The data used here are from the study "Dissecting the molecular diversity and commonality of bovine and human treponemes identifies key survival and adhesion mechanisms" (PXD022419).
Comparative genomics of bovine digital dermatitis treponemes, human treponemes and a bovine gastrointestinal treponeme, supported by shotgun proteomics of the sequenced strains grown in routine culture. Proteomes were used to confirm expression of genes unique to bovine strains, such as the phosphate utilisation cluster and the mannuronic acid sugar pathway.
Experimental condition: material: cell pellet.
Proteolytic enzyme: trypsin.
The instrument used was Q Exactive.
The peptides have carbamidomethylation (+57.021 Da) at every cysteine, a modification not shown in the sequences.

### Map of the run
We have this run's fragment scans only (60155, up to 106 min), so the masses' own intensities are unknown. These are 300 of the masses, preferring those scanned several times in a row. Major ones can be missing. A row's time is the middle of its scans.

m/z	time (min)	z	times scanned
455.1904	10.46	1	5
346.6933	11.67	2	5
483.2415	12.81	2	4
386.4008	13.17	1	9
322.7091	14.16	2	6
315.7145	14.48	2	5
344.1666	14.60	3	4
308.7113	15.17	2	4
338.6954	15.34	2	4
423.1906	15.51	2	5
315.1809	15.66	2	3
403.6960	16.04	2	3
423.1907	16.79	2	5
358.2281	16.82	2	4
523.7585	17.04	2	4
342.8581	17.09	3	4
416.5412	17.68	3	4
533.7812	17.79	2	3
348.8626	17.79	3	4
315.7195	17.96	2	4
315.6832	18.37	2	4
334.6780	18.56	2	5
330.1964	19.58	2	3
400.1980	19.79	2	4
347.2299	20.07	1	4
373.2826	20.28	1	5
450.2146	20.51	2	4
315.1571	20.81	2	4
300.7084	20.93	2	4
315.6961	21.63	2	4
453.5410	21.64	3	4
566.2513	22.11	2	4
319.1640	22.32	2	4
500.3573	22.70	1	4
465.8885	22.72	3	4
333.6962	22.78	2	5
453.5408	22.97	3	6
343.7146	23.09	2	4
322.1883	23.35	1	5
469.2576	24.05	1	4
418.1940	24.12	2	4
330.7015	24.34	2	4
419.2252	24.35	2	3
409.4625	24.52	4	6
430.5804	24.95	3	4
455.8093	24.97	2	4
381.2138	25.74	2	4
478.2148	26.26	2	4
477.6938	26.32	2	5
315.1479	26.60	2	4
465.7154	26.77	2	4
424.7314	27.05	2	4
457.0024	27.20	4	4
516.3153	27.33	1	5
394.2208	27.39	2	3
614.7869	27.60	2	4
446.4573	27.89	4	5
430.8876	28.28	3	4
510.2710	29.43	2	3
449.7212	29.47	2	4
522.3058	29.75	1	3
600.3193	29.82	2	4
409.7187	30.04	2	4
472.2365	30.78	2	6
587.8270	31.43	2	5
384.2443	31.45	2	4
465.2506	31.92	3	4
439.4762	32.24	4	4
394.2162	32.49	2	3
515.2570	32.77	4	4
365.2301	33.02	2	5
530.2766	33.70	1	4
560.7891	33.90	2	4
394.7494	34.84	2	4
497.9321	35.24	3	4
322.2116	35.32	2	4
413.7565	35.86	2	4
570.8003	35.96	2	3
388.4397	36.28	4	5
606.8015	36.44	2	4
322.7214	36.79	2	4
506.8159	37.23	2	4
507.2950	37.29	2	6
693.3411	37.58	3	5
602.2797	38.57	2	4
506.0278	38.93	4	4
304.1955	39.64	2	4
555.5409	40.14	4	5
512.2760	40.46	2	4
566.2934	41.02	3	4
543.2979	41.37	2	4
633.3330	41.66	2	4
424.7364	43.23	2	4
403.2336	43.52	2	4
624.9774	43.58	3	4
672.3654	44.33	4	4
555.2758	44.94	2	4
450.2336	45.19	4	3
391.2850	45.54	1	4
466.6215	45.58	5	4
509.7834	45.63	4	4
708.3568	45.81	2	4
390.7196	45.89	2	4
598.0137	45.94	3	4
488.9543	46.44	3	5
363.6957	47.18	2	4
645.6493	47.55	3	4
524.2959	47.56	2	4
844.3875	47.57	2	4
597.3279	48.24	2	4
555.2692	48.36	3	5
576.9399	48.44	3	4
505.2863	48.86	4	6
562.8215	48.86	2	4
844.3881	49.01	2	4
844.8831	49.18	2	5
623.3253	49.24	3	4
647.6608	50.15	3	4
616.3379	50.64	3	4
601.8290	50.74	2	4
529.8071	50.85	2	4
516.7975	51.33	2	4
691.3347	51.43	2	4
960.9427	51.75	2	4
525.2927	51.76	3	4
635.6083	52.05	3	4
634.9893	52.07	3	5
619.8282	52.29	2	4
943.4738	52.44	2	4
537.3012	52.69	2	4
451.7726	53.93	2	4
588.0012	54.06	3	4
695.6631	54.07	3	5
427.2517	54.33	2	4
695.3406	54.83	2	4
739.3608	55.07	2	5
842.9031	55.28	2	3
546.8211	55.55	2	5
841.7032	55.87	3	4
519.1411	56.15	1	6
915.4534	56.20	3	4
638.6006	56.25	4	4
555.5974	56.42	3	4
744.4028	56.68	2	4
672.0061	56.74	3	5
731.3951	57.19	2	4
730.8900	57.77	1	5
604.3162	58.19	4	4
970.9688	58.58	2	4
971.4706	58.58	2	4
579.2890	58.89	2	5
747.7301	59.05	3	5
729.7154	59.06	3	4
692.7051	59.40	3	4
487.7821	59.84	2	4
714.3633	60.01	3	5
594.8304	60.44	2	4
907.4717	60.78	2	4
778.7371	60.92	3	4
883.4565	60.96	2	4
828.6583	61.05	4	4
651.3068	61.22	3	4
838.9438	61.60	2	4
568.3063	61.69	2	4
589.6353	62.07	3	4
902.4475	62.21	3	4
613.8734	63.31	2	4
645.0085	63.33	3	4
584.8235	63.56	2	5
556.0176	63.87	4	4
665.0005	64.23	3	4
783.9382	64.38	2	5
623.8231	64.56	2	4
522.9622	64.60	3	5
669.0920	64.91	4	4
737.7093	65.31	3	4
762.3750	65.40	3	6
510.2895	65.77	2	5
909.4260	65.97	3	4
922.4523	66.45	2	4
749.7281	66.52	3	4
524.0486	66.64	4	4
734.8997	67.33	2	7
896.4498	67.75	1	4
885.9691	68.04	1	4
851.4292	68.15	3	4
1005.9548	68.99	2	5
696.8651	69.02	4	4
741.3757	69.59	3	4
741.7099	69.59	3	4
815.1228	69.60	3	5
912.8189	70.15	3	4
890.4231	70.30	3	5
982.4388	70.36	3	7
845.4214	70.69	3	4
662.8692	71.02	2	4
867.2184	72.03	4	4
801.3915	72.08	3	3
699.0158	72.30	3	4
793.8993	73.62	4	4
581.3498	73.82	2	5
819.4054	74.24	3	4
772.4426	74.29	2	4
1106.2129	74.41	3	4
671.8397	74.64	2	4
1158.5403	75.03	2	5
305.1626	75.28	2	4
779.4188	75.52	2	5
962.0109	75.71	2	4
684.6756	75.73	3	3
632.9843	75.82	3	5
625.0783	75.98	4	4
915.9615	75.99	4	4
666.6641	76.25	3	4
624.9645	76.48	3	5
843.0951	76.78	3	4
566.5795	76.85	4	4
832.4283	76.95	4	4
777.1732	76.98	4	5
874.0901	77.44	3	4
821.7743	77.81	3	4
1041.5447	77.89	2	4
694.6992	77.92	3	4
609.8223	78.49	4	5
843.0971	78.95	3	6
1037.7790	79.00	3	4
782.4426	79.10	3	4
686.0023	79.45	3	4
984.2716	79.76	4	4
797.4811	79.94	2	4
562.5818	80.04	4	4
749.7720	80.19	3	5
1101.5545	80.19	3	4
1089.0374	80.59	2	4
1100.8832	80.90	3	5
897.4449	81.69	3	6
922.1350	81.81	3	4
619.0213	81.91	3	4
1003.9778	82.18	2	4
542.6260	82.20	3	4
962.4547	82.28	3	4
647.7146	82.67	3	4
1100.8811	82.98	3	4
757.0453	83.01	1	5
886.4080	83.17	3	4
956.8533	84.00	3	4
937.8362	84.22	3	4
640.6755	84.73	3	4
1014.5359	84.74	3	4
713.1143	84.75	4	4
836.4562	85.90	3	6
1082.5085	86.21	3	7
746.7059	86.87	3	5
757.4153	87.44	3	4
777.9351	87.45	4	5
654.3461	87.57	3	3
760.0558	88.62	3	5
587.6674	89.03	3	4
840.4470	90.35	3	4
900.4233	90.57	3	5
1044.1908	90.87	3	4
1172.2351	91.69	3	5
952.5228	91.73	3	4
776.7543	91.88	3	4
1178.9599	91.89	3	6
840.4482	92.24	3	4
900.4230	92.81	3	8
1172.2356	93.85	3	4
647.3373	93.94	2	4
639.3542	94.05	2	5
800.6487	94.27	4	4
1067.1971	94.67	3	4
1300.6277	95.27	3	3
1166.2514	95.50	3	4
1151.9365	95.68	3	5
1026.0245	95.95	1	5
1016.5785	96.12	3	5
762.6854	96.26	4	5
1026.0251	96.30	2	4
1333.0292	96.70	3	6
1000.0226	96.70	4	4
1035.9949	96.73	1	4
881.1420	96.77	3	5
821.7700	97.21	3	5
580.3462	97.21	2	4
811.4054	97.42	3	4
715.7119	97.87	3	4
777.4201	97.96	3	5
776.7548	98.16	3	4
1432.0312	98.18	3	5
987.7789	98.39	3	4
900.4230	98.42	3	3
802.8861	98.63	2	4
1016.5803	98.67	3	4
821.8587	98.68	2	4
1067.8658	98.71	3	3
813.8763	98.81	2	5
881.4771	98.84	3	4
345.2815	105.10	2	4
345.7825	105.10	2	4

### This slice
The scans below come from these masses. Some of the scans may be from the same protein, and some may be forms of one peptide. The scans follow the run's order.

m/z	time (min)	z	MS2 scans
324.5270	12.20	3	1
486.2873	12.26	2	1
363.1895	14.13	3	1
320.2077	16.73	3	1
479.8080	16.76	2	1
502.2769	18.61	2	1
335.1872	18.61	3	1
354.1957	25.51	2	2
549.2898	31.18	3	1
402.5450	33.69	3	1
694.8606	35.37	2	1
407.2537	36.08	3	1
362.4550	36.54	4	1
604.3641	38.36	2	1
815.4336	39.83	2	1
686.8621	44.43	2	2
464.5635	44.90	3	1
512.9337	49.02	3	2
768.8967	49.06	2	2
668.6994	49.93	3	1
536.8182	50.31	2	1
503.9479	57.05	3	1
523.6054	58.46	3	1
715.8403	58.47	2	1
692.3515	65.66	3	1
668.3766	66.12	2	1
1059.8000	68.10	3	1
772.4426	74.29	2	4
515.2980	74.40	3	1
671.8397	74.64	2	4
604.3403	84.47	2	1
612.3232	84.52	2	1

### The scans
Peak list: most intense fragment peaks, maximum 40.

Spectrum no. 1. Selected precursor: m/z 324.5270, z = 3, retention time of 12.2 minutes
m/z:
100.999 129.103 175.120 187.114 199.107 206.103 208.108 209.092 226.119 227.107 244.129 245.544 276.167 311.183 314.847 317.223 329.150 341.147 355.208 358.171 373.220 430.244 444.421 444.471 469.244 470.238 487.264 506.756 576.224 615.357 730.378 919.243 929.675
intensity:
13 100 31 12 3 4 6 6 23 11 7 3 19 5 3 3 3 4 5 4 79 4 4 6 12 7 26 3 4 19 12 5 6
Proposed sequence: LKDKNPTR
ID confidence: 0.99
Not ruled out: none
From: Lipoprotein (FUT82_01820, A0AAF1DBI8, Treponema phagedenis)
Peaks accounted for: [(175.12, "y(1)"), (187.11, "y(3)^2"), (199.11, "int. PT"), (244.13, "int. KD"), (276.17, "y(2)"), (355.21, "y(3)-18"), (358.17, "int. DKN"), (373.22, "y(3)"), (470.24, "y(4)-17"), (487.26, "y(4)"), (615.36, "y(5)"), (730.38, "y(6)")]

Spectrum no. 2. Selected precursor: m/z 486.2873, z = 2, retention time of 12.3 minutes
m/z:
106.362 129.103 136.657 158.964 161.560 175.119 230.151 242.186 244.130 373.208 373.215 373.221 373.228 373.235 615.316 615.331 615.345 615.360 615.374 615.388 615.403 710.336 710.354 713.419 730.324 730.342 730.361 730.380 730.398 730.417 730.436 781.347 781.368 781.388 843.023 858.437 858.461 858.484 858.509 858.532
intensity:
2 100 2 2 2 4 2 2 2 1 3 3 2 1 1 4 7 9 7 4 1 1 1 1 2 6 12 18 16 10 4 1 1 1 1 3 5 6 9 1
The same neutral mass as scan 1, in a different charge state and at about the same time. The peaks in common include that scan's y(1), y(3), y(5) and y(6).
Proposed sequence: LKDKNPTR
ID confidence: 0.99
Not ruled out: none
From: Lipoprotein (FUT82_01820, A0AAF1DBI8, Treponema phagedenis)
Peaks accounted for: [(175.12, "y(1)"), (242.19, "b(2)"), (244.13, "y(4)^2"), (373.22, "y(3)"), (615.36, "y(5)"), (730.38, "y(6)"), (858.48, "y(7)")]

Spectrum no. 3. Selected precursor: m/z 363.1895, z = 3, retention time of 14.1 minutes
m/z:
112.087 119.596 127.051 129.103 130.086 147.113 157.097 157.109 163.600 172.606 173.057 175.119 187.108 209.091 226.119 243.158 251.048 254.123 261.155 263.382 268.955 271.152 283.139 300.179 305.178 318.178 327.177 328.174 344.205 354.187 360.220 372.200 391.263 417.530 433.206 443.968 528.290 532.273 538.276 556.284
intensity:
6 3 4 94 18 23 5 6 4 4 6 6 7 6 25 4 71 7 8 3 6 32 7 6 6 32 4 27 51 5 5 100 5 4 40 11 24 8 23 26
Proposed sequence: RNTPSVDGNK
ID confidence: 0.99
Not ruled out: none
From: Lipoprotein (FUT82_01820, A0AAF1DBI8, Treponema phagedenis)
Peaks accounted for: [(112.09, "R-17 immonium"), (129.10, "y(1)-18"), (130.09, "y(1)-17"), (147.11, "y(1)"), (173.06, "int. DG"), (187.11, "int. SV"), (243.16, "a(2)"), (254.12, "b(2)-17"), (261.16, "y(2)"), (271.15, "b(2)"), (318.18, "y(3)"), (344.21, "a(3)"), (354.19, "b(3)-18"), (372.20, "b(3)"), (433.21, "y(4)"), (528.29, "a(5)"), (532.27, "y(5)"), (538.28, "b(5)-18"), (556.28, "b(5)")]

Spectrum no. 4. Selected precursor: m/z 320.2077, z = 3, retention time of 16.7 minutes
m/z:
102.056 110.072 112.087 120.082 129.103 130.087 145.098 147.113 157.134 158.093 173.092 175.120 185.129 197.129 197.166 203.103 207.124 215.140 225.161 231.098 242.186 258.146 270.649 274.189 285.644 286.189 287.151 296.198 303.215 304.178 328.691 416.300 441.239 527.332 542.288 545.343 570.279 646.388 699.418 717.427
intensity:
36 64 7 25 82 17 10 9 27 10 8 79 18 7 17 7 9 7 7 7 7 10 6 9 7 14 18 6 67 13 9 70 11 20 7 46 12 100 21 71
Proposed sequence: KLATEIKR
ID confidence: 0.99
Not ruled out: none
From: Small ribosomal subunit protein bS18 (rpsR, A0A0B7GW71, Treponema phagedenis)
Peaks accounted for: [(102.06, "E immonium"), (112.09, "R-17 immonium"), (145.10, "int. AT-28"), (157.13, "int. LA-28"), (158.09, "y(1)-17"), (173.09, "int. AT"), (175.12, "y(1)"), (185.13, "int. LA"), (203.10, "int. TE-28"), (225.16, "b(2)-17"), (231.10, "int. TE"), (242.19, "b(2)"), (286.19, "y(2)-17"), (296.20, "b(3)-17"), (303.22, "y(2)"), (416.30, "y(3)"), (527.33, "y(4)-18"), (545.34, "y(4)"), (646.39, "y(5)"), (699.42, "y(6)-18"), (717.43, "y(6)")]

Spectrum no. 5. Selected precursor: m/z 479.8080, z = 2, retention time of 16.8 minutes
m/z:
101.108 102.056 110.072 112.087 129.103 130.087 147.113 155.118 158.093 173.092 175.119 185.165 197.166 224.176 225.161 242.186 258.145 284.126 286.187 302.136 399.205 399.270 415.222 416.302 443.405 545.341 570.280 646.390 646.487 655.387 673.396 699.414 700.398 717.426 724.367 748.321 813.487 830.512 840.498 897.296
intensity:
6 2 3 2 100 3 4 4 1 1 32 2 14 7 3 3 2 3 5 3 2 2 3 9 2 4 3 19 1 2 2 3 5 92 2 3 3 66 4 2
Same neutral mass as scan 4, in a different charge state and at about the same time. Shared peaks include that scan's b(2), y(1), y(3), y(4), y(5) and y(6).
Proposed sequence: KLATEIKR
ID confidence: 0.99
Not ruled out: none
From: Small ribosomal subunit protein bS18 (rpsR, A0A0B7GW71, Treponema phagedenis)
Peaks accounted for: [(101.11, "a(1)"), (102.06, "E immonium"), (112.09, "R-17 immonium"), (158.09, "y(1)-17"), (173.09, "int. AT"), (175.12, "y(1)"), (224.18, "b(2)-18"), (225.16, "b(2)-17"), (242.19, "b(2)"), (284.13, "int. ATE-18"), (286.19, "y(2)-17"), (302.14, "int. ATE"), (399.27, "y(3)-17"), (415.22, "int. LATE"), (416.30, "y(3)"), (545.34, "y(4)"), (646.39, "y(5)"), (699.41, "y(6)-18"), (700.40, "y(6)-17"), (717.43, "y(6)"), (813.49, "y(7)-17"), (830.51, "y(7)")]

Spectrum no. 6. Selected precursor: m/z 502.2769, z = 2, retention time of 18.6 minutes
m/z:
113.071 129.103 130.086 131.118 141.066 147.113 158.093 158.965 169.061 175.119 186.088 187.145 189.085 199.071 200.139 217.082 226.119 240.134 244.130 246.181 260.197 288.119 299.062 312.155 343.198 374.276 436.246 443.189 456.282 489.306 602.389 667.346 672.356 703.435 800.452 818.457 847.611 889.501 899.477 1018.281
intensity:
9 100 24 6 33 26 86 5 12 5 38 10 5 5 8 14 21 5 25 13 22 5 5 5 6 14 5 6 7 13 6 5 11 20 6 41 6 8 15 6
Proposed sequence: NADTLDKVK
ID confidence: 0.99
Not ruled out: none
From: TrkA N-terminal domain protein (FUT82_11410, A0A0B7GW98, Treponema phagedenis)
Peaks accounted for: [(129.10, "y(1)-18"), (130.09, "y(1)-17"), (147.11, "y(1)"), (158.09, "a(2)"), (169.06, "b(2)-17"), (186.09, "b(2)"), (189.09, "int. DT-28"), (199.07, "int. DT-18"), (217.08, "int. DT"), (244.13, "int. DK"), (246.18, "y(2)"), (288.12, "int. ADT"), (343.20, "int. DKV"), (374.28, "y(3)"), (436.25, "y(8)-18^2"), (456.28, "int. LDKV"), (489.31, "y(4)"), (602.39, "y(5)"), (703.44, "y(6)"), (800.45, "y(7)-18"), (818.46, "y(7)"), (889.50, "y(8)")]

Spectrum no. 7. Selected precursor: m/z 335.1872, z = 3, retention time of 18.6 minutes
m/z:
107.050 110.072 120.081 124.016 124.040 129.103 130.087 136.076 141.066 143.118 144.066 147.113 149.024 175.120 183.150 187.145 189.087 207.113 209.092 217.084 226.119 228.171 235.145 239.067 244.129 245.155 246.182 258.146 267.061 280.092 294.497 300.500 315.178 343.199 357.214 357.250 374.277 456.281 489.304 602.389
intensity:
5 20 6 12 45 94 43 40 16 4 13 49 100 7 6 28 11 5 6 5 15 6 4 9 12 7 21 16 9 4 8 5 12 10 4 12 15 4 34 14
Same neutral mass as scan 6, in a different charge state and at about the same time. Shared peaks include that scan's y(1), y(2), y(3), y(4) and y(5).
Proposed sequence: NADTLDKVK
ID confidence: 0.99
Not ruled out: none
From: TrkA N-terminal domain protein (FUT82_11410, A0A0B7GW98, Treponema phagedenis)
Peaks accounted for: [(129.10, "y(1)-18"), (130.09, "y(1)-17"), (147.11, "y(1)"), (228.17, "y(2)-18"), (245.16, "y(4)^2"), (246.18, "y(2)"), (343.20, "int. DKV"), (357.21, "int. LDK"), (357.25, "y(3)-17"), (374.28, "y(3)"), (456.28, "int. LDKV"), (489.30, "y(4)"), (602.39, "y(5)")]

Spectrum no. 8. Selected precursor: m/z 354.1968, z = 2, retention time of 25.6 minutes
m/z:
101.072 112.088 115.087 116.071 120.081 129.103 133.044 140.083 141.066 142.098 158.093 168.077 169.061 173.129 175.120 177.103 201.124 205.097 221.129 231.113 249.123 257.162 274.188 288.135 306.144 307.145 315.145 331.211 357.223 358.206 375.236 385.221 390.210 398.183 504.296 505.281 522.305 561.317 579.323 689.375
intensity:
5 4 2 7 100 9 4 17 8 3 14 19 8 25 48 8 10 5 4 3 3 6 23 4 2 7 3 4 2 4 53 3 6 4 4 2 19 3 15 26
Proposed sequence: unassigned

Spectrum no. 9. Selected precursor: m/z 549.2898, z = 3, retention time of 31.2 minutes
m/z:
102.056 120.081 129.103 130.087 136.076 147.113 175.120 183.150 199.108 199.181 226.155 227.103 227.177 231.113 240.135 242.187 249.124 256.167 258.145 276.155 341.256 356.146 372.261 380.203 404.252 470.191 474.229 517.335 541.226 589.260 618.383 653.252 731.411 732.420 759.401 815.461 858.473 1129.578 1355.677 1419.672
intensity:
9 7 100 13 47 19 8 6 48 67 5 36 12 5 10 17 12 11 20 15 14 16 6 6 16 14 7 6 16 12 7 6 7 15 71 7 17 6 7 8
Proposed sequence: ILPEENAM(ox)NTLKEK
ID confidence: 0.99
Not ruled out: none
From: Lipoprotein (FUT82_01820, A0AAF1DBI8, Treponema phagedenis)
Peaks accounted for: [(102.06, "E immonium"), (129.10, "y(1)-18"), (130.09, "y(1)-17"), (147.11, "y(1)"), (199.18, "a(2)"), (227.18, "b(2)"), (258.15, "y(2)-18"), (276.16, "y(2)"), (356.15, "int. PEE"), (404.25, "y(3)"), (470.19, "int. PEEN"), (517.34, "y(4)"), (541.23, "int. PEENA"), (618.38, "y(5)"), (732.42, "y(6)"), (815.46, "y(7)-64"), (1129.58, "y(10)-64"), (1355.68, "y(12)-64"), (1419.67, "y(12)")]

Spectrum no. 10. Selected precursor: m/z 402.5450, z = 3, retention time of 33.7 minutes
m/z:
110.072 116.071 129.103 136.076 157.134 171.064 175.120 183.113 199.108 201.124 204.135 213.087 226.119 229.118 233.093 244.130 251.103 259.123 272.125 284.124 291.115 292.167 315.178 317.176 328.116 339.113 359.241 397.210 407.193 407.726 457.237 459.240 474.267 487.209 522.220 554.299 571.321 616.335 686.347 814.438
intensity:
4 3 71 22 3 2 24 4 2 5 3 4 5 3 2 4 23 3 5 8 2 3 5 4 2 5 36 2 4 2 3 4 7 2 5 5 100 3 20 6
Proposed sequence: IDYKDPDALR
ID confidence: 0.99
Not ruled out: none
From: Small ribosomal subunit protein bS18 (rpsR, A0A0B7GW71, Treponema phagedenis)
Peaks accounted for: [(136.08, "Y immonium"), (175.12, "y(1)"), (201.12, "a(2)"), (213.09, "int. DP"), (229.12, "b(2)"), (244.13, "int. KD"), (284.12, "int. PDA"), (292.17, "int. YK"), (328.12, "int. DPD"), (359.24, "y(3)"), (397.21, "int. PDAL"), (407.19, "int. DYK"), (407.73, "y(7)^2"), (457.24, "y(4)-17"), (474.27, "y(4)"), (522.22, "int. DYKD"), (554.30, "y(5)-17"), (571.32, "y(5)"), (686.35, "y(6)"), (814.44, "y(7)")]

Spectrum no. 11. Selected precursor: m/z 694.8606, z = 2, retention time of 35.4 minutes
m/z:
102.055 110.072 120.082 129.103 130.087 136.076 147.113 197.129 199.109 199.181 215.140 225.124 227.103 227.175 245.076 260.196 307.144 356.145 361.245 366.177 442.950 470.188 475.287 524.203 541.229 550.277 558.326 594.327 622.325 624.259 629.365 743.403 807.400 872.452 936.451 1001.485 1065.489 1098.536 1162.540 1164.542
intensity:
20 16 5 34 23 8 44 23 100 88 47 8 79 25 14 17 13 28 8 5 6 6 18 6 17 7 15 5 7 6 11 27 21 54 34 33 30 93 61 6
Relative to scan 9, the neutral mass is about 257.14 Da lighter. Shared peaks include that scan's b(2) and y(1). Moved by the same mass: that scan's y(4) to 260.20 (y(2) here), y(5) to 361.25 (y(3) here), y(6) to 475.29 (y(4) here), y(12) to 1162.54 (y(10) here).
Proposed sequence: ILPEENAM(ox)NTLK
ID confidence: 0.99
Not ruled out: none
From: Lipoprotein (FUT82_01820, A0AAF1DBI8, Treponema phagedenis)
Peaks accounted for: [(102.06, "E immonium"), (129.10, "y(1)-18"), (130.09, "y(1)-17"), (147.11, "y(1)"), (199.18, "a(2)"), (227.18, "b(2)"), (260.20, "y(2)"), (356.15, "int. PEE"), (361.25, "y(3)"), (470.19, "int. PEEN"), (475.29, "y(4)"), (541.23, "int. PEENA"), (558.33, "y(5)-64"), (622.33, "y(5)"), (629.37, "y(6)-64"), (743.40, "y(7)-64"), (807.40, "y(7)"), (872.45, "y(8)-64"), (936.45, "y(8)"), (1001.49, "y(9)-64"), (1065.49, "y(9)"), (1098.54, "y(10)-64"), (1162.54, "y(10)")]

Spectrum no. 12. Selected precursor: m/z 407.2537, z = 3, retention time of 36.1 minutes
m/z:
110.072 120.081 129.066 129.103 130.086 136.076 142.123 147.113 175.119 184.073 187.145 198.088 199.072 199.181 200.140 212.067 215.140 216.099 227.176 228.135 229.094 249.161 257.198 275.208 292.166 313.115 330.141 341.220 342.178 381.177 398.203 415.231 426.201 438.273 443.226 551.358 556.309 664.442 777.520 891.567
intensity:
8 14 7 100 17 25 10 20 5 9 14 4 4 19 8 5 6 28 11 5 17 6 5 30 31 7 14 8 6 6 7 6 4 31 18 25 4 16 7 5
Proposed sequence: ITNNLLIYKK
ID confidence: 0.99
Not ruled out: none
From: Lipoprotein (FUT82_01820, A0AAF1DBI8, Treponema phagedenis)
Peaks accounted for: [(129.10, "y(1)-18"), (130.09, "y(1)-17"), (136.08, "Y immonium"), (147.11, "y(1)"), (187.15, "a(2)"), (215.14, "b(2)"), (257.20, "y(2)-18"), (275.21, "y(2)"), (330.14, "int. TNN"), (341.22, "int. NLL"), (342.18, "int. NNL"), (415.23, "a(4)"), (426.20, "b(4)-17"), (438.27, "y(3)"), (443.23, "b(4)"), (551.36, "y(4)"), (556.31, "b(5)"), (664.44, "y(5)"), (777.52, "y(6)"), (891.57, "y(7)")]

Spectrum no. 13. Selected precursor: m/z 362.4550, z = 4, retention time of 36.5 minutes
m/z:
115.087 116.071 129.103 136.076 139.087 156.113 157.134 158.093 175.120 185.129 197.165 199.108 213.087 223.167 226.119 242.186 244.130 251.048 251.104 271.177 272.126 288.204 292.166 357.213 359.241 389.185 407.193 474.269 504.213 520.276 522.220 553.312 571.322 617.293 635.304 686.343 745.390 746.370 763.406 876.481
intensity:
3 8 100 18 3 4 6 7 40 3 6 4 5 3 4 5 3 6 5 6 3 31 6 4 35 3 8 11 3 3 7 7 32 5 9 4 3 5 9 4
Compared with scan 10, this peptide measures about 241.18 Da heavier. Shared peaks include scan 10's y(1), y(3), y(4), y(5) and y(6).
Proposed sequence: IKIDYKDPDALR
ID confidence: 0.98
Not ruled out: none
From: Small ribosomal subunit protein bS18 (rpsR, A0A0B7GW71, Treponema phagedenis)
Peaks accounted for: [(136.08, "Y immonium"), (157.13, "int. AL-28"), (158.09, "y(1)-17"), (175.12, "y(1)"), (185.13, "int. AL"), (213.09, "int. DP"), (242.19, "b(2)"), (244.13, "int. KD"), (271.18, "y(2)-17"), (288.20, "y(2)"), (292.17, "int. YK"), (357.21, "int. KID"), (359.24, "y(3)"), (407.19, "int. DYK"), (474.27, "y(4)"), (520.28, "int. KIDY"), (522.22, "int. DYKD"), (553.31, "y(5)-18"), (571.32, "y(5)"), (686.34, "y(6)"), (876.48, "b(7)")]

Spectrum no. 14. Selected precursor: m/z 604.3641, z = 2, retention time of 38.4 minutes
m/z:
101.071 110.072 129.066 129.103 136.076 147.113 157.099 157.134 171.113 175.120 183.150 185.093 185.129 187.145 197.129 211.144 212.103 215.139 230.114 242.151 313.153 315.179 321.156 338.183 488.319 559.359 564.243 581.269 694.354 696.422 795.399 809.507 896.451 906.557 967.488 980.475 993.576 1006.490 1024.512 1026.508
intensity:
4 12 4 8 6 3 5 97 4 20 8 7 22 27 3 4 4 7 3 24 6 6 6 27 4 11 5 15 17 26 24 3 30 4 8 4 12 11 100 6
Proposed sequence: TISPLHATVLR
ID confidence: 0.99
Not ruled out: none
From: TrkA N-terminal domain protein (FUT82_11410, A0A0B7GW98, Treponema phagedenis)
Peaks accounted for: [(110.07, "H immonium"), (175.12, "y(1)"), (187.15, "a(2)"), (197.13, "b(2)-18"), (215.14, "b(2)"), (488.32, "y(4)"), (559.36, "y(5)"), (696.42, "y(6)"), (809.51, "y(7)"), (906.56, "y(8)"), (993.58, "y(9)")]
Probably co-isolated: AIGATTLNEYR/2 at m/z 604.82, with b(2) 185.13, b(3) 242.15, y(2) 338.18, y(4) 581.27, y(5) 694.35, y(6) 795.40, y(7) 896.45, y(8) 967.49, y(9) 1024.51

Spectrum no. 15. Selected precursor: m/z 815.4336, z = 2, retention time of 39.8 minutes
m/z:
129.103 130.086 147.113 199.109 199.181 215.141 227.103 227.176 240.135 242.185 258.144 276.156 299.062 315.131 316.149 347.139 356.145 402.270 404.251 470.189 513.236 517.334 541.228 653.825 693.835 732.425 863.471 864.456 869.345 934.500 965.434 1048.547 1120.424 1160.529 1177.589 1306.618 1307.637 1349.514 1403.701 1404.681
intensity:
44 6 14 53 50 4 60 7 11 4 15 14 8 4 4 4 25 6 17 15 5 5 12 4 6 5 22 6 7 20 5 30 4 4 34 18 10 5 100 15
Relative to scan 9, this peptide measures about 15.99 Da lighter. Shared peaks include that scan's b(2), y(1), y(2), y(3), y(4) and y(6).
Proposed sequence: ILPEENAMNTLKEK
ID confidence: 0.99
Not ruled out: none
From: Lipoprotein (FUT82_01820, A0AAF1DBI8, Treponema phagedenis)
Peaks accounted for: [(129.10, "y(1)-18"), (130.09, "y(1)-17"), (147.11, "y(1)"), (199.11, "int. PE-28"), (199.18, "a(2)"), (215.14, "int. TL"), (227.10, "int. PE"), (227.18, "b(2)"), (242.19, "int. LK"), (258.14, "y(2)-18"), (276.16, "y(2)"), (315.13, "int. ENA"), (347.14, "int. MNT"), (356.15, "int. PEE"), (404.25, "y(3)"), (470.19, "int. PEEN"), (517.33, "y(4)"), (541.23, "int. PEENA"), (653.83, "y(11)^2"), (693.84, "y(12)-17^2"), (732.43, "y(6)"), (863.47, "y(7)"), (934.50, "y(8)"), (1048.55, "y(9)"), (1177.59, "y(10)")]

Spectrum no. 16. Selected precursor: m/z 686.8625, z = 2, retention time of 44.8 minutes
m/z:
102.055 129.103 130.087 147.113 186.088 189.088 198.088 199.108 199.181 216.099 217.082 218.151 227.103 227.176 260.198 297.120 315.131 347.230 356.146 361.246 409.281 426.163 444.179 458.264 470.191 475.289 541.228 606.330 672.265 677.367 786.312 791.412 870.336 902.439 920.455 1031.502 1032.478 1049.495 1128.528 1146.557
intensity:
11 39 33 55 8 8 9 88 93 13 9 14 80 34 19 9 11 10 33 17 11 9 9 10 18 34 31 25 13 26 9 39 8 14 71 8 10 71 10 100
Relative to scan 11, the neutral mass is about 16.00 Da lighter. The peaks in common include that scan's b(2), y(1), y(2), y(3) and y(4). Shifted by that mass: scan 11's y(5) to 606.33, y(7) to 791.41, y(8) to 920.46, y(9) to 1049.50, y(10) to 1146.56.
Proposed sequence: ILPEENAMNTLK
ID confidence: 0.99
Not ruled out: none
From: Lipoprotein (FUT82_01820, A0AAF1DBI8, Treponema phagedenis)
Peaks accounted for: [(102.06, "E immonium"), (129.10, "y(1)-18"), (130.09, "y(1)-17"), (147.11, "y(1)"), (186.09, "int. NA"), (198.09, "int. NT-18"), (199.11, "int. PE-28"), (199.18, "a(2)"), (216.10, "int. NT"), (227.10, "int. PE"), (227.18, "b(2)"), (260.20, "y(2)"), (297.12, "int. ENA-18"), (315.13, "int. ENA"), (356.15, "int. PEE"), (361.25, "y(3)"), (458.26, "y(4)-17"), (470.19, "int. PEEN"), (475.29, "y(4)"), (541.23, "int. PEENA"), (606.33, "y(5)"), (672.27, "int. PEENAM"), (677.37, "y(6)"), (791.41, "y(7)"), (902.44, "y(8)-18"), (920.46, "y(8)"), (1032.48, "y(9)-17"), (1049.50, "y(9)"), (1146.56, "y(10)")]

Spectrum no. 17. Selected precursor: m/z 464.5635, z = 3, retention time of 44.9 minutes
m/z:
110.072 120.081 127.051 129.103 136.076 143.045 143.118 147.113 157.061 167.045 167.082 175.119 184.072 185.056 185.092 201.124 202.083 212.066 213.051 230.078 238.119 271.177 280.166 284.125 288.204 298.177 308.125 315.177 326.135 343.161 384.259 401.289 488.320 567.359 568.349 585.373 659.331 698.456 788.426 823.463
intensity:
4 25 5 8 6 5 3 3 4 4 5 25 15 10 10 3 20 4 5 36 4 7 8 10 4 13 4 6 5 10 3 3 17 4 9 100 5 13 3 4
Proposed sequence: IGNDSFVHEFAR
ID confidence: 0.60
Not ruled out: none
From: Lipoprotein (FUT82_01820, A0AAF1DBI8, Treponema phagedenis), if the peptide is right
Peaks accounted for: [(110.07, "H immonium"), (120.08, "F immonium"), (143.12, "a(2)"), (175.12, "y(1)"), (659.33, "y(5)")]
Probably co-isolated: NDLPSIIR/2 at m/z 464.27, with b(2) 230.08, y(2) 288.20, b(3) 343.16, y(3) 401.29, y(4) 488.32, y(5) 585.37, y(6) 698.46

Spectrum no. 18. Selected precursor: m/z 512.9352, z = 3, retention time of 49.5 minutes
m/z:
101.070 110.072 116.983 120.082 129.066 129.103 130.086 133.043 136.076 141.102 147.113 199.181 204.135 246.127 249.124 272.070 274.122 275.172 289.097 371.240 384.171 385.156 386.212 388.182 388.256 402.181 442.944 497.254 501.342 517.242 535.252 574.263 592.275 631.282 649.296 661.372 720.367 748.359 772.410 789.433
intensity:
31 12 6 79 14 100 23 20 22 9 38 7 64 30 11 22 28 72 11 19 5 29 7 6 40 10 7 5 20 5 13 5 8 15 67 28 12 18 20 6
Proposed sequence: KSDGFGGVQCLLAGK
ID confidence: 0.99
Not ruled out: none
From: Lipoprotein (FUT82_01820, A0AAF1DBI8, Treponema phagedenis)
Peaks accounted for: [(101.07, "Q immonium"), (120.08, "F immonium"), (129.07, "int. AG"), (129.10, "y(1)-18"), (130.09, "y(1)-17"), (133.04, "C(cam) immonium"), (147.11, "y(1)"), (204.14, "y(2)"), (246.13, "int. CL-28"), (274.12, "int. CL"), (275.17, "y(3)"), (289.10, "int. QC"), (388.18, "b(4)"), (388.26, "y(4)"), (402.18, "int. QCL"), (501.34, "y(5)"), (517.24, "b(5)-18"), (535.25, "b(5)"), (574.26, "b(6)-18"), (592.28, "b(6)"), (631.28, "b(7)-18"), (649.30, "b(7)"), (661.37, "y(6)"), (720.37, "a(8)"), (748.36, "b(8)"), (772.41, "y(7)-17"), (789.43, "y(7)")]

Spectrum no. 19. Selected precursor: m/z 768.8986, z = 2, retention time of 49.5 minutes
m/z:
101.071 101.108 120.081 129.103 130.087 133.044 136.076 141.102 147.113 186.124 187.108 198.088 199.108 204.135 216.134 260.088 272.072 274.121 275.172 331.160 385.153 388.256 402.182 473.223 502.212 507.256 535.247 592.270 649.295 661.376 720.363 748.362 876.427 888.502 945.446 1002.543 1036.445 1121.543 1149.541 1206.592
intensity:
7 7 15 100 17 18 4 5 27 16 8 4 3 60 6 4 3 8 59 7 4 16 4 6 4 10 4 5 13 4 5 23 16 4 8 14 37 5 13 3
Same neutral mass as scan 18, in a different charge state and at about the same time. Recurring here: scan 18's b(6), b(7), b(8), y(1), y(2), y(3), y(4) and y(6).
Proposed sequence: KSDGFGGVQCLLAGK
ID confidence: 0.99
Not ruled out: none
From: Lipoprotein (FUT82_01820, A0AAF1DBI8, Treponema phagedenis)
Peaks accounted for: [(101.07, "Q immonium"), (101.11, "a(1)"), (120.08, "F immonium"), (129.10, "y(1)-18"), (130.09, "y(1)-17"), (133.04, "C(cam) immonium"), (147.11, "y(1)"), (186.12, "y(2)-18"), (187.11, "y(2)-17"), (199.11, "b(2)-17"), (204.14, "y(2)"), (216.13, "b(2)"), (260.09, "int. SDG"), (274.12, "int. CL"), (275.17, "y(3)"), (331.16, "b(3)"), (388.26, "y(4)"), (402.18, "int. QCL"), (507.26, "a(5)"), (535.25, "b(5)"), (592.27, "b(6)"), (649.30, "b(7)"), (661.38, "y(6)"), (748.36, "b(8)"), (876.43, "b(9)"), (888.50, "y(8)"), (1002.54, "y(10)"), (1036.45, "b(10)"), (1121.54, "a(11)"), (1149.54, "b(11)")]

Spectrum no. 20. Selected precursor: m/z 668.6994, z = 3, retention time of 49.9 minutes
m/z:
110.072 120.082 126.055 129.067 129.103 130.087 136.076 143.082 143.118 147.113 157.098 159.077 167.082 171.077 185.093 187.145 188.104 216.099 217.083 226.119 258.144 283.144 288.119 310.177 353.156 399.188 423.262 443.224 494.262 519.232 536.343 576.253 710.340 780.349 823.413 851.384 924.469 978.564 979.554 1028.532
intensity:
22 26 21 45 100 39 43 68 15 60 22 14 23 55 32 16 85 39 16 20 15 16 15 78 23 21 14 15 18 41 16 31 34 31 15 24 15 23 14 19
Proposed sequence: NTPSVDGNKITNNLLIYK
ID confidence: 0.90
Not ruled out: none
From: Lipoprotein (FUT82_01820, A0AAF1DBI8, Treponema phagedenis)
Peaks accounted for: [(129.10, "y(1)-18"), (130.09, "y(1)-17"), (136.08, "Y immonium"), (147.11, "y(1)"), (188.10, "a(2)"), (216.10, "b(2)"), (310.18, "y(2)"), (399.19, "int. PSVD"), (423.26, "y(3)"), (443.22, "int. ITNN"), (536.34, "y(4)"), (978.56, "y(8)")]
Probably co-isolated: HTNPCGIASAATLSEAFEK/3 at m/z 668.66, with b(3) 353.16, y(4) 494.26, y(6) 710.34, b(7) 780.35, b(8) 851.38, y(8) 924.47

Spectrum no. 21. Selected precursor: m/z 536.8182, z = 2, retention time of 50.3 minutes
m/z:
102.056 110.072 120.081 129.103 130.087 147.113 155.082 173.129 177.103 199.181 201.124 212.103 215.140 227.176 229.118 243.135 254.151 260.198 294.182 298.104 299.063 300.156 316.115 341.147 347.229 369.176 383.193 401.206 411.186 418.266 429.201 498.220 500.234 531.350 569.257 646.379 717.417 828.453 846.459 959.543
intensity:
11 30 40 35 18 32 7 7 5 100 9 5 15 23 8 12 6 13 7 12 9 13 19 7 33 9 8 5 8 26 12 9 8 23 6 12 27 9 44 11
Proposed sequence: ILEADLASLK
ID confidence: 0.99
Not ruled out: none
From: PTS sugar transporter subunit IIB (FUT82_11200, A0A0B7GUK2, Treponema phagedenis)
Peaks accounted for: [(102.06, "E immonium"), (129.10, "y(1)-18"), (130.09, "y(1)-17"), (147.11, "y(1)"), (173.13, "int. SL-28"), (199.18, "a(2)"), (201.12, "int. SL"), (215.14, "int. LE-28"), (227.18, "b(2)"), (229.12, "int. DL"), (243.14, "int. LE"), (260.20, "y(2)"), (298.10, "int. EAD-18"), (300.16, "int. ADL"), (316.12, "int. EAD"), (347.23, "y(3)"), (418.27, "y(4)"), (429.20, "int. LEAD"), (531.35, "y(5)"), (646.38, "y(6)"), (717.42, "y(7)"), (828.45, "y(8)-18"), (846.46, "y(8)"), (959.54, "y(9)")]

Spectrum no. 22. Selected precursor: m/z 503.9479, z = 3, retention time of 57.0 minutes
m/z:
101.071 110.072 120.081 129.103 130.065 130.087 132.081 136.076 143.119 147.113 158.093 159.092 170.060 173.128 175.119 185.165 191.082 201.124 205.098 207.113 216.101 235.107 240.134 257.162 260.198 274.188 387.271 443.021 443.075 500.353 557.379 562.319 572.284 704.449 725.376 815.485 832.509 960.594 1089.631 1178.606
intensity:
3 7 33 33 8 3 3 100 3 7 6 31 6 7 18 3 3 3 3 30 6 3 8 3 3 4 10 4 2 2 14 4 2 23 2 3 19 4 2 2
Proposed sequence: AYWEKQFGILVR
ID confidence: 0.99
Not ruled out: none
From: Lipoprotein (FUT82_01820, A0AAF1DBI8, Treponema phagedenis)
Peaks accounted for: [(101.07, "Q immonium"), (120.08, "F immonium"), (136.08, "Y immonium"), (158.09, "y(1)-17"), (159.09, "W immonium"), (175.12, "y(1)"), (205.10, "int. FG"), (207.11, "a(2)"), (235.11, "b(2)"), (257.16, "y(2)-17"), (274.19, "y(2)"), (387.27, "y(3)"), (500.35, "y(4)"), (557.38, "y(5)"), (572.28, "int. WEKQ"), (704.45, "y(6)"), (815.49, "y(7)-17"), (832.51, "y(7)"), (960.59, "y(8)"), (1089.63, "y(9)")]

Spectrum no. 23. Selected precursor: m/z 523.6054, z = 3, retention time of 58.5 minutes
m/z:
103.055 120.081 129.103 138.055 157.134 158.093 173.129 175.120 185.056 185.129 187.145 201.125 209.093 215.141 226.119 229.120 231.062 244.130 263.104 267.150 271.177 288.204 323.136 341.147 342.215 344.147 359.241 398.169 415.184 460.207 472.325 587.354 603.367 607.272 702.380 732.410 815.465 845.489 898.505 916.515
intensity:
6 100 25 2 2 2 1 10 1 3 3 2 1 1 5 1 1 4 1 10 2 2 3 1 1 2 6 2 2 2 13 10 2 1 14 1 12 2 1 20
Proposed sequence: FFDDKTIDDLALR
ID confidence: 0.99
Not ruled out: none
From: TrkA N-terminal domain protein (FUT82_11410, A0A0B7GW98, Treponema phagedenis)
Peaks accounted for: [(120.08, "F immonium"), (157.13, "int. LA-28"), (158.09, "y(1)-17"), (175.12, "y(1)"), (185.13, "int. LA"), (187.15, "int. TI-28"), (201.13, "int. ID-28"), (215.14, "int. TI"), (229.12, "int. ID"), (231.06, "int. DD"), (244.13, "int. DK"), (263.10, "int. FD"), (267.15, "a(2)"), (271.18, "y(2)-17"), (288.20, "y(2)"), (342.22, "y(3)-17"), (344.15, "int. IDD"), (359.24, "y(3)"), (415.18, "int. DDLA"), (460.21, "int. DDKT"), (472.33, "y(4)"), (587.35, "y(5)"), (702.38, "y(6)"), (815.47, "y(7)"), (898.51, "y(8)-18"), (916.52, "y(8)")]

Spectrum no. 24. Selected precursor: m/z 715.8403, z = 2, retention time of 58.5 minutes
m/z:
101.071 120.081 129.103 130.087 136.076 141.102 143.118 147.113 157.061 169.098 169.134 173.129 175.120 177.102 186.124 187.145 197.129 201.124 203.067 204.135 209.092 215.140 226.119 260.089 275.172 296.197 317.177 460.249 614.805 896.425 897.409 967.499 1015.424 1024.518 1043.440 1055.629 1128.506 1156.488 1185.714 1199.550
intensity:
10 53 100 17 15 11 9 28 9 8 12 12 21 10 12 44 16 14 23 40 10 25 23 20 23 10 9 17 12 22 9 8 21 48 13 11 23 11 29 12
Proposed sequence: no reliable match

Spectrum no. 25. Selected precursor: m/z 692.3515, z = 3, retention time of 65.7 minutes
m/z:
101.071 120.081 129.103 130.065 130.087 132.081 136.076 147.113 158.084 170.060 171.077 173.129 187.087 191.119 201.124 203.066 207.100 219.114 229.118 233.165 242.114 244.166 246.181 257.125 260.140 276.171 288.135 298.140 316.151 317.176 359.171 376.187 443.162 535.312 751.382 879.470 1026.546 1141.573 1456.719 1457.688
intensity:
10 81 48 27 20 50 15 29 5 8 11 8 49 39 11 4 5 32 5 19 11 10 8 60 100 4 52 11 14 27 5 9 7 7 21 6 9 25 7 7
Proposed sequence: TWAFIDSLDFKTDTSTVK
ID confidence: 0.99
Not ruled out: none
From: Lipoprotein (FUT82_01820, A0AAF1DBI8, Treponema phagedenis)
Peaks accounted for: [(120.08, "F immonium"), (129.10, "y(1)-18"), (130.09, "y(1)-17"), (147.11, "y(1)"), (173.13, "int. SL-28"), (191.12, "int. AF-28"), (201.12, "int. SL"), (203.07, "int. DS"), (219.11, "int. AF"), (229.12, "int. ID"), (246.18, "y(2)"), (260.14, "a(2)"), (276.17, "int. FK"), (288.14, "b(2)"), (298.14, "int. IDS-18"), (316.15, "int. IDS"), (359.17, "b(3)"), (376.19, "int. FID"), (535.31, "y(5)"), (751.38, "y(7)"), (879.47, "y(8)"), (1026.55, "y(9)"), (1141.57, "y(10)"), (1456.72, "y(13)")]

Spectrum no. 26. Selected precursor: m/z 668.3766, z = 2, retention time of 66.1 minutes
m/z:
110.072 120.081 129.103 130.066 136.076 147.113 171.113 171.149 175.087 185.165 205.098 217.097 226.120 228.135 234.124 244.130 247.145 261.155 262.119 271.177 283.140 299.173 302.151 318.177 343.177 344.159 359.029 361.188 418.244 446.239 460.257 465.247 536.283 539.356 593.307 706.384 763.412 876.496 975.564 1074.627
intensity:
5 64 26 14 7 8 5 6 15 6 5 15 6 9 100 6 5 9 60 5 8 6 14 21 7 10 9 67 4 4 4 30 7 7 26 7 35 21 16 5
Proposed sequence: NFVVIGLGAFGNK
ID confidence: 0.99
Not ruled out: none
From: TrkA N-terminal domain protein (FUT82_11410, A0A0B7GW98, Treponema phagedenis)
Peaks accounted for: [(120.08, "F immonium"), (129.10, "y(1)-18"), (147.11, "y(1)"), (171.11, "int. IG"), (205.10, "int. FG"), (228.14, "int. GLG"), (234.12, "a(2)"), (244.13, "y(2)-17"), (247.15, "int. FV"), (261.16, "y(2)"), (262.12, "b(2)"), (299.17, "int. GLGA"), (318.18, "y(3)"), (343.18, "b(3)-18"), (344.16, "b(3)-17"), (361.19, "b(3)"), (460.26, "b(4)"), (465.25, "y(4)"), (536.28, "y(5)"), (593.31, "y(6)"), (706.38, "y(7)"), (763.41, "y(8)"), (876.50, "y(9)"), (975.56, "y(10)"), (1074.63, "y(11)")]

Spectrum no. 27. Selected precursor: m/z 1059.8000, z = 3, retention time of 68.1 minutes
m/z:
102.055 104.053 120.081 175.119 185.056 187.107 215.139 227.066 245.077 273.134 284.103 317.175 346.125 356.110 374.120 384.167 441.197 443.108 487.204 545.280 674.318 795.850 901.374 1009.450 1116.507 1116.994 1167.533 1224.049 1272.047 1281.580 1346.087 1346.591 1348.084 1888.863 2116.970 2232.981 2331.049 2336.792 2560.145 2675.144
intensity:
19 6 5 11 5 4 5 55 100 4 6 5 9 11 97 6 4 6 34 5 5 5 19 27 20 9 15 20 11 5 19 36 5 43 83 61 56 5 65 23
Proposed sequence: (ac)-SDEIMNDVDVEANIQENMREEEQGAGGR
ID confidence: 0.90
Not ruled out: none
From: Small ribosomal subunit protein bS18 (rpsR, A0A0B7GW71, Treponema phagedenis)
Peaks accounted for: [(102.06, "a(1)"), (104.05, "M immonium"), (175.12, "y(1)"), (227.07, "b(2)-18"), (245.08, "b(2)"), (346.13, "a(3)"), (356.11, "b(3)-18"), (374.12, "b(3)"), (487.20, "b(4)"), (545.28, "y(6)"), (674.32, "y(7)"), (795.85, "y(14)^2"), (1009.45, "y(18)^2"), (1116.51, "y(20)^2"), (1272.05, "y(23)-17^2"), (1346.09, "y(24)^2"), (1346.59, "y(24)^2+i"), (1888.86, "y(17)"), (2116.97, "y(19)"), (2331.05, "y(21)"), (2560.15, "y(23)")]

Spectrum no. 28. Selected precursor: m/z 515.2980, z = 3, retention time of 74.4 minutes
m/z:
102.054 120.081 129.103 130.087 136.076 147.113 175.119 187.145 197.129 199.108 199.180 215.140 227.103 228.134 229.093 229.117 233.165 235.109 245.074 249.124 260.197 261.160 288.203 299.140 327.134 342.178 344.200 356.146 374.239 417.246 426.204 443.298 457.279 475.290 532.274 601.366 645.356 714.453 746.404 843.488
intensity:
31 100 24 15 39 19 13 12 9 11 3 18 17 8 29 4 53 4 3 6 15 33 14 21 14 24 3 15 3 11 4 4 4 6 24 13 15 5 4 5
Proposed sequence: FIITPEEINNILK
ID confidence: 0.99
Not ruled out: none
From: Lipoprotein (FUT82_01820, A0AAF1DBI8, Treponema phagedenis)
Peaks accounted for: [(102.05, "E immonium"), (120.08, "F immonium"), (129.10, "y(1)-18"), (130.09, "y(1)-17"), (147.11, "y(1)"), (187.15, "y(3)^2"), (197.13, "int. IT-18"), (199.11, "int. TP"), (215.14, "int. IT"), (227.10, "int. PE"), (228.13, "int. IN"), (229.09, "int. NN"), (233.17, "a(2)"), (260.20, "y(2)"), (261.16, "b(2)"), (342.18, "int. INN"), (356.15, "int. PEE"), (457.28, "b(4)-18"), (475.29, "b(4)"), (601.37, "y(5)"), (714.45, "y(6)"), (843.49, "y(7)")]
Probably co-isolated: YYVIDFTLDELR/3 at m/z 516.27, with y(1) 175.12, y(2) 288.20, b(2) 327.13, y(3) 417.25, b(3) 426.20, y(4) 532.27, y(5) 645.36, y(6) 746.40

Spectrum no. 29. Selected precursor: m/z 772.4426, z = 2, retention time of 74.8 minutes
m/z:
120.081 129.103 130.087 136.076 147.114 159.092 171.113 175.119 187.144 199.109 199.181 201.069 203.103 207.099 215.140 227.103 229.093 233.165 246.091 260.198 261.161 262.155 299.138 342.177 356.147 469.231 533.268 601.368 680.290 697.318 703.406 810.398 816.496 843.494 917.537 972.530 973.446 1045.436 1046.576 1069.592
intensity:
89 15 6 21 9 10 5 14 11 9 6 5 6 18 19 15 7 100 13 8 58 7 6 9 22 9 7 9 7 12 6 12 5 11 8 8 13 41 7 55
Same neutral mass as scan 28, in a different charge state and at about the same time. Shared peaks include scan 28's b(2), y(1), y(2), y(5) and y(7).
Proposed sequence: FIITPEEINNILK
ID confidence: 0.99
Not ruled out: none
From: Lipoprotein (FUT82_01820, A0AAF1DBI8, Treponema phagedenis)
Peaks accounted for: [(120.08, "F immonium"), (129.10, "y(1)-18"), (130.09, "y(1)-17"), (147.11, "y(1)"), (171.11, "int. TP-28"), (187.14, "int. IT-28"), (199.11, "int. TP"), (215.14, "int. IT"), (227.10, "int. PE"), (229.09, "int. NN"), (233.17, "a(2)"), (260.20, "y(2)"), (261.16, "b(2)"), (342.18, "int. INN"), (356.15, "int. PEE"), (469.23, "int. PEEI"), (601.37, "y(5)"), (697.32, "int. PEEINN"), (843.49, "y(7)"), (972.53, "y(8)"), (1069.59, "y(9)")]

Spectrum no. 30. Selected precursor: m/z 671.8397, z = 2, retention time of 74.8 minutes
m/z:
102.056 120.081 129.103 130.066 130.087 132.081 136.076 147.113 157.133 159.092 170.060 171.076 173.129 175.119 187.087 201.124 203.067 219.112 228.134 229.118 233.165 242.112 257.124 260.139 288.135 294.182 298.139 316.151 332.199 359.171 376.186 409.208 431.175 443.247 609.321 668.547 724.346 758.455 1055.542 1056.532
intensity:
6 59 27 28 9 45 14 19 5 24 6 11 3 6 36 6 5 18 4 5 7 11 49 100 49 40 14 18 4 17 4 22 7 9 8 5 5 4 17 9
Relative to scan 25, this peptide measures about 732.37 Da lighter. Shared peaks include scan 25's b(2), b(3) and y(1). Moved by the same mass: scan 25's y(9) to 294.18 (y(2) here), y(10) to 409.21 (y(3) here), y(13) to 724.35 (y(6) here).
Proposed sequence: TWAFIDSLDFK
ID confidence: 0.99
Not ruled out: none
From: Lipoprotein (FUT82_01820, A0AAF1DBI8, Treponema phagedenis)
Peaks accounted for: [(120.08, "F immonium"), (129.10, "y(1)-18"), (130.09, "y(1)-17"), (147.11, "y(1)"), (159.09, "W immonium"), (173.13, "int. SL-28"), (201.12, "int. SL"), (203.07, "int. DS"), (219.11, "int. AF"), (229.12, "int. ID"), (260.14, "a(2)"), (288.14, "b(2)"), (294.18, "y(2)"), (298.14, "int. IDS-18"), (316.15, "int. IDS"), (332.20, "int. AFI"), (359.17, "b(3)"), (376.19, "int. FID"), (409.21, "y(3)"), (431.18, "int. DSLD"), (609.32, "y(5)"), (724.35, "y(6)"), (1055.54, "y(9)")]

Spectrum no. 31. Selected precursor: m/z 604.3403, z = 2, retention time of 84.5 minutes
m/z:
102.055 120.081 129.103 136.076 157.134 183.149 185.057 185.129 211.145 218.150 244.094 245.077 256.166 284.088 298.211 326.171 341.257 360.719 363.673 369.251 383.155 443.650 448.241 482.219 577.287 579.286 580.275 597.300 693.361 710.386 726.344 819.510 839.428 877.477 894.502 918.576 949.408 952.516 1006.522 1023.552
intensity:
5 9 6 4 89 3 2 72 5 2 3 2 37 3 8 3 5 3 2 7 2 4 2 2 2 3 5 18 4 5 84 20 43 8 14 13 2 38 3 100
Proposed sequence: ALALLPFVVNE + a sodium ion in place of a proton (+21.982 Da) (site open)
ID confidence: 0.90
Not ruled out: none
From: Small ribosomal subunit protein bS18 (rpsR, A0A0B7GW71, Treponema phagedenis)
Peaks accounted for: [(120.08, "F immonium"), (157.13, "a(2)"), (183.15, "int. LP-28"), (185.13, "b(2)"), (211.15, "int. LP"), (256.17, "b(3)"), (284.09, "y(2)"), (298.21, "int. LAL"), (341.26, "a(4)"), (369.25, "b(4)"), (383.16, "y(3)"), (482.22, "y(4)"), (726.34, "y(6)"), (839.43, "y(7)"), (952.52, "y(8)"), (1006.52, "y(9)-17"), (1023.55, "y(9)")]

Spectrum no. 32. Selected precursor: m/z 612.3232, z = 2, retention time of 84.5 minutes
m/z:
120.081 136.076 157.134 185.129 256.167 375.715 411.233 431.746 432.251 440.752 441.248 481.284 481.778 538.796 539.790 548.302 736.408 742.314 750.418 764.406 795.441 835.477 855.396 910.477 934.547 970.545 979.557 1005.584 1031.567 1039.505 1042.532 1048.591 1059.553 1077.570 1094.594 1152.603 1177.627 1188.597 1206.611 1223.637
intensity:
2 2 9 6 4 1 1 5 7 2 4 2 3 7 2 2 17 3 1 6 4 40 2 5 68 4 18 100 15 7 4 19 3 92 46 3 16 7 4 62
Proposed sequence: ALALLPFVVNE, carrying a calcium ion in place of two protons (+37.947 Da) at an undetermined site
ID confidence: 0.40
Not ruled out: none
From: Small ribosomal subunit protein bS18 (rpsR, A0A0B7GW71, Treponema phagedenis), if the peptide is right
Peaks accounted for: [(120.08, "F immonium"), (157.13, "a(2)"), (185.13, "b(2)"), (256.17, "b(3)"), (742.31, "y(6)"), (855.40, "y(7)"), (1152.60, "y(10)"), (1223.64, "precursor")]

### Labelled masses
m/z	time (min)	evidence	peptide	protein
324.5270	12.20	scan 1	LKDKNPTR	Lipoprotein (A0AAF1DBI8)
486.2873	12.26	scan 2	LKDKNPTR	Lipoprotein (A0AAF1DBI8)
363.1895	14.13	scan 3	RNTPSVDGNK	Lipoprotein (A0AAF1DBI8)
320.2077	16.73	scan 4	KLATEIKR	rpsR
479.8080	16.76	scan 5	KLATEIKR	rpsR
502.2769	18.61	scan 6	NADTLDKVK	TrkA N-terminal domain protein (A0A0B7GW98)
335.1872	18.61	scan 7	NADTLDKVK	TrkA N-terminal domain protein (A0A0B7GW98)
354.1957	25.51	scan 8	unassigned	-
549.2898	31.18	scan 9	ILPEENAM(ox)NTLKEK	Lipoprotein (A0AAF1DBI8)
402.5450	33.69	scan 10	IDYKDPDALR	rpsR
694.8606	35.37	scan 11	ILPEENAM(ox)NTLK	Lipoprotein (A0AAF1DBI8)
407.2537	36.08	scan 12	ITNNLLIYKK	Lipoprotein (A0AAF1DBI8)
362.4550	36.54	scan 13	IKIDYKDPDALR	rpsR
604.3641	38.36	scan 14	TISPLHATVLR	TrkA N-terminal domain protein (A0A0B7GW98)
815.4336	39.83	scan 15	ILPEENAMNTLKEK	Lipoprotein (A0AAF1DBI8)
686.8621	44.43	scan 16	ILPEENAMNTLK	Lipoprotein (A0AAF1DBI8)
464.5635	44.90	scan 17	IGNDSFVHEFAR (uncertain)	Lipoprotein (A0AAF1DBI8), if the peptide is right
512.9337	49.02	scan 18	KSDGFGGVQCLLAGK	Lipoprotein (A0AAF1DBI8)
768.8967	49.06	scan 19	KSDGFGGVQCLLAGK	Lipoprotein (A0AAF1DBI8)
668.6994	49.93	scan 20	NTPSVDGNKITNNLLIYK	Lipoprotein (A0AAF1DBI8)
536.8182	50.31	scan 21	ILEADLASLK	PTS sugar transporter subunit IIB (A0A0B7GUK2)
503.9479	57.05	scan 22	AYWEKQFGILVR	Lipoprotein (A0AAF1DBI8)
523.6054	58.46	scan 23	FFDDKTIDDLALR	TrkA N-terminal domain protein (A0A0B7GW98)
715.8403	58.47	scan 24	unassigned	-
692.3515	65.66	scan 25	TWAFIDSLDFKTDTSTVK	Lipoprotein (A0AAF1DBI8)
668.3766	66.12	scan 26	NFVVIGLGAFGNK	TrkA N-terminal domain protein (A0A0B7GW98)
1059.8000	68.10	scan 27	(ac)-SDEIMNDVDVEANIQENMREEEQGAGGR	rpsR
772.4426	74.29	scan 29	FIITPEEINNILK	Lipoprotein (A0AAF1DBI8)
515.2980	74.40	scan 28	FIITPEEINNILK	Lipoprotein (A0AAF1DBI8)
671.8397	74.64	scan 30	TWAFIDSLDFK	Lipoprotein (A0AAF1DBI8)
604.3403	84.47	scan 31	ALALLPFVVNE with a sodium ion in place of a proton (+21.982 Da) (unlocalised)	rpsR
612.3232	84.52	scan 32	ALALLPFVVNE with a calcium ion in place of two protons (+37.947 Da); the site is not settled (only a guess)	rpsR, if the peptide is right

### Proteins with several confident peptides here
- Scans 1, 2, 3, 9, 11, 12, 15, 16, 18, 19, 20, 22, 25, 28, 29 and 30: 11 peptides of Lipoprotein (FUT82_01820, A0AAF1DBI8, Treponema phagedenis). These scans cover residues 31-89, 108-133 and 150-162 of its 206 residues. Scan 17 may belong here too.
- Scans 4, 5, 10, 13, 27 and 31: 5 peptides of Small ribosomal subunit protein bS18 (rpsR, A0A0B7GW71, Treponema phagedenis). These scans cover residues 2-29, 47-58, 82-89 and 92-102 of its 102 residues. Scan 32 may belong here too.
- Scans 6, 7, 14, 23 and 26: 4 peptides of TrkA N-terminal domain protein (FUT82_11410, A0A0B7GW98, Treponema phagedenis). These scans cover residues 6-18, 36-44, 102-112 and 159-171 of its 235 residues.